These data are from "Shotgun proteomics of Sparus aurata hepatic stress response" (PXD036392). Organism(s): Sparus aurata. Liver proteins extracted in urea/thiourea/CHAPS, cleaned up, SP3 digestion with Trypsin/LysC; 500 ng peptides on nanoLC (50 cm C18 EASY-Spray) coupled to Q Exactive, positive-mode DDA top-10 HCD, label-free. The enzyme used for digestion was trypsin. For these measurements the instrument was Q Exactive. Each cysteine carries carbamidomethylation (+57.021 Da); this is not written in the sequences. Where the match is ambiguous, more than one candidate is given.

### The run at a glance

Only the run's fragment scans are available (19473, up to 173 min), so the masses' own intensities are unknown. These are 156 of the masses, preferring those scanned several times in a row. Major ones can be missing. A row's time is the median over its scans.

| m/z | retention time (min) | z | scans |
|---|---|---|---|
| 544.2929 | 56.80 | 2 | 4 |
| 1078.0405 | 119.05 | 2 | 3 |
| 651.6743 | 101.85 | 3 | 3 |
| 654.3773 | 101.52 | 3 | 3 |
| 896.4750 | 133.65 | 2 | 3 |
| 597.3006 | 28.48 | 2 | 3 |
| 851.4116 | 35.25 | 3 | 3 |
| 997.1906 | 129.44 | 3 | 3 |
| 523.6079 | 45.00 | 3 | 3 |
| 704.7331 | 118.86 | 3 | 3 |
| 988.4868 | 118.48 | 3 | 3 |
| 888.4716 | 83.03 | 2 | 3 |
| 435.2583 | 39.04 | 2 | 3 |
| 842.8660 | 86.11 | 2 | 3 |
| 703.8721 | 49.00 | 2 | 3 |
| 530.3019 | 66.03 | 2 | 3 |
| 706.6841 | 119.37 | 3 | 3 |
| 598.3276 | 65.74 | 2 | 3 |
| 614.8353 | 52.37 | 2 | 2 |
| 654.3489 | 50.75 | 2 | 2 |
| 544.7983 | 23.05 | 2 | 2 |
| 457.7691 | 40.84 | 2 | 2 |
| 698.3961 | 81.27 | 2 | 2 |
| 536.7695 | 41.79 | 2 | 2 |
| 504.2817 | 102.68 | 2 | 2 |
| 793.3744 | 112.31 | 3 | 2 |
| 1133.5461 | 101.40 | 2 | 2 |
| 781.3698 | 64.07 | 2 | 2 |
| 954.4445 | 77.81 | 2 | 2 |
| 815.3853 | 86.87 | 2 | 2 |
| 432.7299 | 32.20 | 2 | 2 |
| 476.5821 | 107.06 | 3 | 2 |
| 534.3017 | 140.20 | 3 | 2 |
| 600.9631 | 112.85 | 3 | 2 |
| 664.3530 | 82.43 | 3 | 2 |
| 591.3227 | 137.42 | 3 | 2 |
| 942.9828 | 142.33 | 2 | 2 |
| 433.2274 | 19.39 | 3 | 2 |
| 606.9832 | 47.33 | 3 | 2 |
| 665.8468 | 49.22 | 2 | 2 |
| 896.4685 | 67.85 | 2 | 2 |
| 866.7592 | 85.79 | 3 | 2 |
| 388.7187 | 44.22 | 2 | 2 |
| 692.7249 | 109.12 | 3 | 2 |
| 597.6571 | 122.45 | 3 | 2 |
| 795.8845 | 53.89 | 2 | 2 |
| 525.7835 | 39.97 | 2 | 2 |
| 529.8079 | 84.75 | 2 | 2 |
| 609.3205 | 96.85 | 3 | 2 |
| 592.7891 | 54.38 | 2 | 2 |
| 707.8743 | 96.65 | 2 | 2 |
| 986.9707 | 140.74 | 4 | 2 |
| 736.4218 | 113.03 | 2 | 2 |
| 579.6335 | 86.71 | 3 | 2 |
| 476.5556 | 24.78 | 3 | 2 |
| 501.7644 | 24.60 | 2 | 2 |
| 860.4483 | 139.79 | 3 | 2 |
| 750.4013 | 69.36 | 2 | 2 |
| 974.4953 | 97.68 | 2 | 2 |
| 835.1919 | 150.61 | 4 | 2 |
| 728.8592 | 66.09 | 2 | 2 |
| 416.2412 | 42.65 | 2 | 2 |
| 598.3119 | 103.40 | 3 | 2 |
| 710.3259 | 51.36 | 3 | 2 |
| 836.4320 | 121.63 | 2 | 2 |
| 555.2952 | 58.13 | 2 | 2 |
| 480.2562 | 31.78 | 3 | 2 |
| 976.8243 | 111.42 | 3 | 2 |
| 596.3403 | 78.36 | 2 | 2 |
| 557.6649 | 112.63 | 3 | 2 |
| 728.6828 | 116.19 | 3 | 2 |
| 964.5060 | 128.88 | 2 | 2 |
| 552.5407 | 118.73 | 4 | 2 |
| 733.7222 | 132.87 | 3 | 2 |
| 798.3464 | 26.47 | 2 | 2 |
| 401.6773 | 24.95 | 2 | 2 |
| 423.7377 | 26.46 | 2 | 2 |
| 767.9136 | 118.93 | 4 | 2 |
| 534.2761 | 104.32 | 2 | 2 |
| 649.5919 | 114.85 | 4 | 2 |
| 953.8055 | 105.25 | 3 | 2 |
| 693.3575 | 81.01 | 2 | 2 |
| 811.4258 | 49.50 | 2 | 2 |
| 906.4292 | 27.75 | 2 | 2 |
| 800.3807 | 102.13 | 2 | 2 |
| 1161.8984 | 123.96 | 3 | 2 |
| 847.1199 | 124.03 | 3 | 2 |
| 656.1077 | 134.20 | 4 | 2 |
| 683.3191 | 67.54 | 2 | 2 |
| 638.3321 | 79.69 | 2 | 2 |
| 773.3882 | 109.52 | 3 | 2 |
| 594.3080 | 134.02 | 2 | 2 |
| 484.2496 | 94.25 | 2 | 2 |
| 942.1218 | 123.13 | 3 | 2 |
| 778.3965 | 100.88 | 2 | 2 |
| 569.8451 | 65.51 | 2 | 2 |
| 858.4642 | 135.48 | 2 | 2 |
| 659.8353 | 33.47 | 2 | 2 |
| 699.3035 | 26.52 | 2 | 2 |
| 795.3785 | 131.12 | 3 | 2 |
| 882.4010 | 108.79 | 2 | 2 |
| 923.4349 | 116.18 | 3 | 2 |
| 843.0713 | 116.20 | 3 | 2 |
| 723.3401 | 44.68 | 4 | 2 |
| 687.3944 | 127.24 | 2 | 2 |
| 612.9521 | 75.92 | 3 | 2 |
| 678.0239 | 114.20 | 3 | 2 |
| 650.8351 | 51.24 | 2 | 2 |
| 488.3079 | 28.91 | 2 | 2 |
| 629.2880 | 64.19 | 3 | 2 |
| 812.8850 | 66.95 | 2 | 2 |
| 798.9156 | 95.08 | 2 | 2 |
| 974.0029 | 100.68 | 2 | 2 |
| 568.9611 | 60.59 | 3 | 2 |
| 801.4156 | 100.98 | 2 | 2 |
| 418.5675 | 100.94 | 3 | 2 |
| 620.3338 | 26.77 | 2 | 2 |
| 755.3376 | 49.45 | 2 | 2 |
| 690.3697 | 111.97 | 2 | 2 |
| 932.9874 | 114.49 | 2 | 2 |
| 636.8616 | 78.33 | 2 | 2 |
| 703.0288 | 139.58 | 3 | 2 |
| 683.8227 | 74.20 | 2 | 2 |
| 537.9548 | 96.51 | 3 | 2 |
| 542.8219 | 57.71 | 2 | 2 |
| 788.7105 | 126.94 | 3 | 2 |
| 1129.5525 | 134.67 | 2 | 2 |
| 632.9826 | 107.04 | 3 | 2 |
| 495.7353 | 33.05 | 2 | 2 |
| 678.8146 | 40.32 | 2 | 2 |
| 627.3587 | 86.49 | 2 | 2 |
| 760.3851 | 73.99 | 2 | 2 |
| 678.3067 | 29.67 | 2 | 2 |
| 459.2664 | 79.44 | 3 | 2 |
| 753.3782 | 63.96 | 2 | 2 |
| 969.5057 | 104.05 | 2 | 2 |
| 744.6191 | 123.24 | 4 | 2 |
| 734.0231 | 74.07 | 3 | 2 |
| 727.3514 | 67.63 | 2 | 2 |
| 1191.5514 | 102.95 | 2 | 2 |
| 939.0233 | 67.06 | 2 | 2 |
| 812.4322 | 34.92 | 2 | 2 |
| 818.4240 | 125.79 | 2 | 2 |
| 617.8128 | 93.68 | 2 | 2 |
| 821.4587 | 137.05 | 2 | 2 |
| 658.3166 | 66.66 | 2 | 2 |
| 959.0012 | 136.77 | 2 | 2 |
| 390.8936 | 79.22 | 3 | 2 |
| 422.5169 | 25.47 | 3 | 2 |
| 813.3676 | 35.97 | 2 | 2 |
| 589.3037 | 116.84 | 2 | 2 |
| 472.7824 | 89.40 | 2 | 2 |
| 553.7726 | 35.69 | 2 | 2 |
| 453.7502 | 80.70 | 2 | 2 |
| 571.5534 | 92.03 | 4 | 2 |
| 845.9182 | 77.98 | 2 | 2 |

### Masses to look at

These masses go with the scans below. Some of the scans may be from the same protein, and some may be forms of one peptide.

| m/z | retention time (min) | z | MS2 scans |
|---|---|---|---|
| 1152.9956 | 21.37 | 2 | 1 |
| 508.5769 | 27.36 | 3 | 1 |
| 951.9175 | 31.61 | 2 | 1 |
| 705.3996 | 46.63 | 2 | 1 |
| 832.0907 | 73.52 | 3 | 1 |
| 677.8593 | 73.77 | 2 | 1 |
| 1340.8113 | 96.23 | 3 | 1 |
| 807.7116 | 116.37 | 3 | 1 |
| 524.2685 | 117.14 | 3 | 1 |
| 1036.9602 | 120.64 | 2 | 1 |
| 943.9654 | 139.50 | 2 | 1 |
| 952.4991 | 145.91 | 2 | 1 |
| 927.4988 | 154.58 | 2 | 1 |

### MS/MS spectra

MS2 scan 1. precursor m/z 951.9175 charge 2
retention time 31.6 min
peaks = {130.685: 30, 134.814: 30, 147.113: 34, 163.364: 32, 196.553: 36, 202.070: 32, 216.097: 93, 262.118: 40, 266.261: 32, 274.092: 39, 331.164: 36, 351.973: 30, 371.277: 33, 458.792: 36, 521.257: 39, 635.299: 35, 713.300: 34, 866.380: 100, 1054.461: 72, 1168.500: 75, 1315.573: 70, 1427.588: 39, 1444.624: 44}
Sequences that fit:
* SQSGVEFNTSGSSNTDTGK (99%)
Source protein: Non-selective voltage-gated ion channel VDAC3 (VDAC3, A0A671TXI5)
Peak identities:
- 147.113: y1
- 216.097: b2
- 262.118: FN internal
- 521.257: y5
- 635.299: y6
- 866.380: y9
- 1054.461: y11
- 1168.500: y12
- 1315.573: y13
- 1427.588: y14-17
- 1444.624: y14

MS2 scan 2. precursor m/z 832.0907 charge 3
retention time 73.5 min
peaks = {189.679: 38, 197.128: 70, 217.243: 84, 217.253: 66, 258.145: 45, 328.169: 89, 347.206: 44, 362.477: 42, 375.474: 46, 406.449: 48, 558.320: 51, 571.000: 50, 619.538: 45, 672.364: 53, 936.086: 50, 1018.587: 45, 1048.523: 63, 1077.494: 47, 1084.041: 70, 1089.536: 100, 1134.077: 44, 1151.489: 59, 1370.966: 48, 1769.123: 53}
Sequences that fit:
* MPVAAGGPRPPSSAGINFDNPSVQK (60%)
Source protein: Nuclear receptor coactivator 5 (NCOA5, A0A671TJI7), if the peptide is right
Peak identities:
- 258.145: y2-17
- 328.169: b3
- 558.320: y5
- 672.364: y6
- 1048.523: y21^2
- 1084.041: y22^2

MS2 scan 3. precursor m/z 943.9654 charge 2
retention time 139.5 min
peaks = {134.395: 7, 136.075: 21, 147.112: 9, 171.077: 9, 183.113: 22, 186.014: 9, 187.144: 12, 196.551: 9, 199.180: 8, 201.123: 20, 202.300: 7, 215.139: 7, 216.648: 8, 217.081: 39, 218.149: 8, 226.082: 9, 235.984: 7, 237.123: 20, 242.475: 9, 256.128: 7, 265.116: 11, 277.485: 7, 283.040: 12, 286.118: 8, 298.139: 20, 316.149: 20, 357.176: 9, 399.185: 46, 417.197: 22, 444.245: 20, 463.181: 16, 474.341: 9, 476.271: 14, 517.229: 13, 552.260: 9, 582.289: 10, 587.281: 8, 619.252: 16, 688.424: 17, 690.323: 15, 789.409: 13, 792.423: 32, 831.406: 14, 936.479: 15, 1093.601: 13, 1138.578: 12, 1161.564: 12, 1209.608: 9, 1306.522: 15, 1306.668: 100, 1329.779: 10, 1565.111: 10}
Sequences that fit: not identified

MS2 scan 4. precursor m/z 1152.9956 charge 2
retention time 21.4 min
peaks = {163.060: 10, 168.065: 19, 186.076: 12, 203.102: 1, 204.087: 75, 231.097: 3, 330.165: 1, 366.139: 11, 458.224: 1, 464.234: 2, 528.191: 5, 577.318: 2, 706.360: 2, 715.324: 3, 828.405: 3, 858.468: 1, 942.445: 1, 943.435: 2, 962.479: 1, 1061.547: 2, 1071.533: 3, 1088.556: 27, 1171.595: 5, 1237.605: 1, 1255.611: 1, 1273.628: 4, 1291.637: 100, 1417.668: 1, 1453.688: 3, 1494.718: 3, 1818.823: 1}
Sequences that fit:
* TEVQQELN(+1216.42)K (90%)
Source protein: Hexose-6-phosphate dehydrogenase/glucose 1-dehydrogenase (H6PD, A0A671WC99)
Peak identities:
- 168.065: HexNAc-2H2O
- 186.076: HexNAc-H2O
- 203.102: a2
- 204.087: HexNAc
- 231.097: b2
- 330.165: b3
- 366.139: HexHexNAc
- 458.224: b4
- 528.191: Hex2HexNAc
- 715.324: b6
- 828.405: b7
- 858.468: y7
- 942.445: b8
- 1088.556: Y0
- 1291.637: Y1
- 1494.718: Y2
- 1818.823: Y4

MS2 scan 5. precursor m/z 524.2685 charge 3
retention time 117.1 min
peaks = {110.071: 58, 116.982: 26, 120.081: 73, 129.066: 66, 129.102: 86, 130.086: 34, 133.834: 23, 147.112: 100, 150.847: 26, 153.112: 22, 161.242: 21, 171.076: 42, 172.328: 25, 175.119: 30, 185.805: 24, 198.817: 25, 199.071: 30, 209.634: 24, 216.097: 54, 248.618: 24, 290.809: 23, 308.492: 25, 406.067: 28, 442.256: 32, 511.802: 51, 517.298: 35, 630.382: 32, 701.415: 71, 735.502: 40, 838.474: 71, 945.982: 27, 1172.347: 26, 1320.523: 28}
Sequences that fit:
* TNADM(+15.99)ALHALADALK (99%)
Source protein: Alanine--glyoxylate aminotransferase (AGXT, A0A671UVS9)
Peak identities:
- 110.071: immonium H
- 129.102: y1-18
- 130.086: y1-17
- 147.112: y1
- 199.071: b2-17
- 216.097: b2
- 511.802: y10^2
- 517.298: y5
- 630.382: y6
- 701.415: y7
- 838.474: y8

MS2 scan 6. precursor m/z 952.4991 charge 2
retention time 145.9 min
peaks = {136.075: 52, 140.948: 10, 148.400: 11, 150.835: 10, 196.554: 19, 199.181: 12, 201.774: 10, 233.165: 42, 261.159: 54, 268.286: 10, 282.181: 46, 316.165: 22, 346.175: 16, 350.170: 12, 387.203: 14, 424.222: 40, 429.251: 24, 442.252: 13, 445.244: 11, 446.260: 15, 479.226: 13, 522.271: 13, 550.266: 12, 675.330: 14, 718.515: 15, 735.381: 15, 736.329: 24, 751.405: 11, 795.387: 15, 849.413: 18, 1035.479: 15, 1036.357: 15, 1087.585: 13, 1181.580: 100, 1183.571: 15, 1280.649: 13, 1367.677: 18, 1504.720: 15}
Sequences that fit:
* LFYLSVPAFAYADIADK (90%)
Source protein: Hexose-6-phosphate dehydrogenase/glucose 1-dehydrogenase (H6PD, A0A671WC99)
Peak identities:
- 136.075: immonium Y
- 233.165: a2
- 261.159: b2
- 316.165: PAF internal
- 387.203: PAFA internal
- 424.222: b3
- 446.260: y4
- 550.266: PAFAY internal
- 795.387: y7
- 1181.580: y11
- 1280.649: y12
- 1367.677: y13

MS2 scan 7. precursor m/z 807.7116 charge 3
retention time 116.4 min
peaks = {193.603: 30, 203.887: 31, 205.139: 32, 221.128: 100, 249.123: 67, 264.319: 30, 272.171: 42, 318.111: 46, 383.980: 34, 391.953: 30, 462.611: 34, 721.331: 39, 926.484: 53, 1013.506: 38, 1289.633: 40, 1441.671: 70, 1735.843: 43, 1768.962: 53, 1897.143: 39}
Sequences that fit:
* TFMAVAMDLPDESSPYGSIHPR (60%)
Source protein: Sialic acid acetylesterase (SIAE, A0A671VDY6), if the peptide is right
Peak identities:
- 221.128: a2
- 249.123: b2
- 272.171: y2
- 318.111: AMD internal
- 721.331: y13^2
- 926.484: y8
- 1013.506: y9
- 1441.671: y13

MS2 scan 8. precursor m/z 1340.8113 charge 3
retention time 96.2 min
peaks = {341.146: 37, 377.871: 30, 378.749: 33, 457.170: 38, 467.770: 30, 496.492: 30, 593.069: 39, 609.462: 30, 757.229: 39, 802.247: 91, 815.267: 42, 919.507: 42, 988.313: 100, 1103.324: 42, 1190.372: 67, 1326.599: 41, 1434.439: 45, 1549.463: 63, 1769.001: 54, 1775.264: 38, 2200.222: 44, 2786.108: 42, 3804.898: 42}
Sequences that fit: not identified

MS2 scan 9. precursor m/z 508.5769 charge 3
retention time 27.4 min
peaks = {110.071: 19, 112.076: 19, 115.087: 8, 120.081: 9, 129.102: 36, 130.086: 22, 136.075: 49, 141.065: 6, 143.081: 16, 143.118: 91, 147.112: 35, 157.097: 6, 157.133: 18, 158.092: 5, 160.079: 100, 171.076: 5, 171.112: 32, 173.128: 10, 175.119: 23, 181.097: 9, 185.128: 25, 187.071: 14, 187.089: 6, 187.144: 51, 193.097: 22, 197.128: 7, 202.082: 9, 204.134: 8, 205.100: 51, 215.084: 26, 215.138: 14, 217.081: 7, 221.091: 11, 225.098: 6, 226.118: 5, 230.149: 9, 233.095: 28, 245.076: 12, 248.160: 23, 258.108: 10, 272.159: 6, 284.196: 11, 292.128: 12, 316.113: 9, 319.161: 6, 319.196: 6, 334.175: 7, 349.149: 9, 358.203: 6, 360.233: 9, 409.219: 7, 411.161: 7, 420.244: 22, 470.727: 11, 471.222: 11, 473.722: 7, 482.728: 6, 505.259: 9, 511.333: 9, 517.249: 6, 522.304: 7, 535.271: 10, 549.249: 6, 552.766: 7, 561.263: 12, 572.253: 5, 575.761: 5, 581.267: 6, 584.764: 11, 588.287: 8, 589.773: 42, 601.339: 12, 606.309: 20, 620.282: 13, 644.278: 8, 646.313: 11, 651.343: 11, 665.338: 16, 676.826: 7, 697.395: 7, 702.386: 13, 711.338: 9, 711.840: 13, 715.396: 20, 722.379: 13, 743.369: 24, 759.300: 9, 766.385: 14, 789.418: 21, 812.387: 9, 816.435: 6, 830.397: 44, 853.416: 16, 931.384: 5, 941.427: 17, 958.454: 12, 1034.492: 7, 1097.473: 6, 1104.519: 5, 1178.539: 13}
Sequences that fit:
* MTIGYQSHADTATK (99%)
Source protein: Eukaryotic translation initiation factor 4eb (EIF4E, A0A671WV84)
Peak identities:
- 110.071: immonium H
- 129.102: y1-18
- 130.086: y1-17
- 136.075: immonium Y
- 147.112: y1
- 205.100: a2
- 215.084: b2-18
- 230.149: y2-18
- 233.095: b2
- 248.160: y2
- 272.159: TIG internal
- 319.196: y3
- 334.175: IGY internal
- 349.149: GYQ internal
- 411.161: SHAD internal
- 420.244: y4
- 470.727: y9-18^2
- 471.222: y9-17^2
- 535.271: y5
- 561.263: y10^2
- 589.773: y11^2
- 606.309: y6
- 646.313: y12^2
- 743.369: y7
- 812.387: y8-18
- 830.397: y8
- 941.427: y9-17
- 958.454: y9
- 1178.539: y11

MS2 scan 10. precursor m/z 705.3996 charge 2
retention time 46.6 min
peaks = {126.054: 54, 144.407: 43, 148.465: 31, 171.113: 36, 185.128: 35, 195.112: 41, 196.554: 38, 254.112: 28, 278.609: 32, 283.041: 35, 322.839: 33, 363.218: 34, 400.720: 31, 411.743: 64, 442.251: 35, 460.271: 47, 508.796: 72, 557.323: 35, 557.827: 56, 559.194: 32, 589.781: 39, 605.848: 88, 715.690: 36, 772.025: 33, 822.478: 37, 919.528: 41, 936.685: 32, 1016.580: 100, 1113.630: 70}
Sequences that fit:
* AGAPPPPPPPSAVVR (90%)
Source protein: RNA binding motif protein 4.3 (LOC115589474, A0A671XU97)
Peak identities:
- 171.113: AV internal
- 195.112: PP internal
- 363.218: y7^2
- 411.743: y8^2
- 460.271: y9^2
- 508.796: y10^2
- 557.323: y11^2
- 605.848: y12^2
- 822.478: y8
- 919.528: y9
- 1016.580: y10
- 1113.630: y11

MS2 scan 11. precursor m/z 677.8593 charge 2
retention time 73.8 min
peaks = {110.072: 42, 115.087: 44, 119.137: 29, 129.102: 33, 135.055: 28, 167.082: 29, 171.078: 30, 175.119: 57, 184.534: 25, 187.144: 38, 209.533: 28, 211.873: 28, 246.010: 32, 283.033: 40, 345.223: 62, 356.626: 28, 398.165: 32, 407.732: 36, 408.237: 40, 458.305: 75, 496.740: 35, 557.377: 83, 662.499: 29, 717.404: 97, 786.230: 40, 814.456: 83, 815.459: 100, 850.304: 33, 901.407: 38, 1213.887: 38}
Sequences that fit: unidentified

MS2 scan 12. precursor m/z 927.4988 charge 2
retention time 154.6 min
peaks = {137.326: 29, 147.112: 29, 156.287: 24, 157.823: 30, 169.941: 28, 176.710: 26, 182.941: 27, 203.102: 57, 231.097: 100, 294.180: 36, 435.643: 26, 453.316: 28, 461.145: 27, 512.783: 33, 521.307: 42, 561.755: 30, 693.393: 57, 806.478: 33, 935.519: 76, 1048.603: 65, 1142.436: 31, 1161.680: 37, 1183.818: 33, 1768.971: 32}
Sequences that fit: none found

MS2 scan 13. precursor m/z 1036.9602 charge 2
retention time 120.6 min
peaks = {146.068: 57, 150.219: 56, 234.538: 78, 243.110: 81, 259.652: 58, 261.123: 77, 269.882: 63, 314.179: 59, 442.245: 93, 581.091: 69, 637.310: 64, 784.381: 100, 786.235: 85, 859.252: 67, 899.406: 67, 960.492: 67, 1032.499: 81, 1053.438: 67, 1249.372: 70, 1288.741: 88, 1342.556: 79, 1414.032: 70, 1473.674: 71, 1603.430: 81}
Sequences that fit: not identified

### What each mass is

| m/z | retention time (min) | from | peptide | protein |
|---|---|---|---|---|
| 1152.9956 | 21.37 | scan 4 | TEVQQELN(+1216.42)K | H6PD |
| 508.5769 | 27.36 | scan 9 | MTIGYQSHADTATK | EIF4E |
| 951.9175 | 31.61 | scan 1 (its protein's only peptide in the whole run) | SQSGVEFNTSGSSNTDTGK | VDAC3 (rests on one peptide) |
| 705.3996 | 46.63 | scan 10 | AGAPPPPPPPSAVVR | RNA binding motif protein 4.3 (A0A671XU97) |
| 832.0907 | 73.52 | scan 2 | MPVAAGGPRPPSSAGINFDNPSVQK (uncertain) | NCOA5, if the peptide is right |
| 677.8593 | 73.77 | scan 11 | no label | - |
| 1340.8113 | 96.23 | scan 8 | no label | - |
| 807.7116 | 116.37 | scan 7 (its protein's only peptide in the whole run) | TFMAVAMDLPDESSPYGSIHPR (uncertain) | SIAE, if the peptide is right (rests on one peptide) |
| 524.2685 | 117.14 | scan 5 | TNADM(+15.99)ALHALADALK | AGXT |
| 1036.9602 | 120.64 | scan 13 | no label | - |
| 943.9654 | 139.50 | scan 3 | no label | - |
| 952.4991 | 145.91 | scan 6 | LFYLSVPAFAYADIADK | H6PD |
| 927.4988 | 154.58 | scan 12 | no label | - |

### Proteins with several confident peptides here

- Scans 4 and 6: 2 peptides of Hexose-6-phosphate dehydrogenase/glucose 1-dehydrogenase (H6PD, A0A671WC99). These scans cover residues 144-160 and 323-331 of its 786 residues.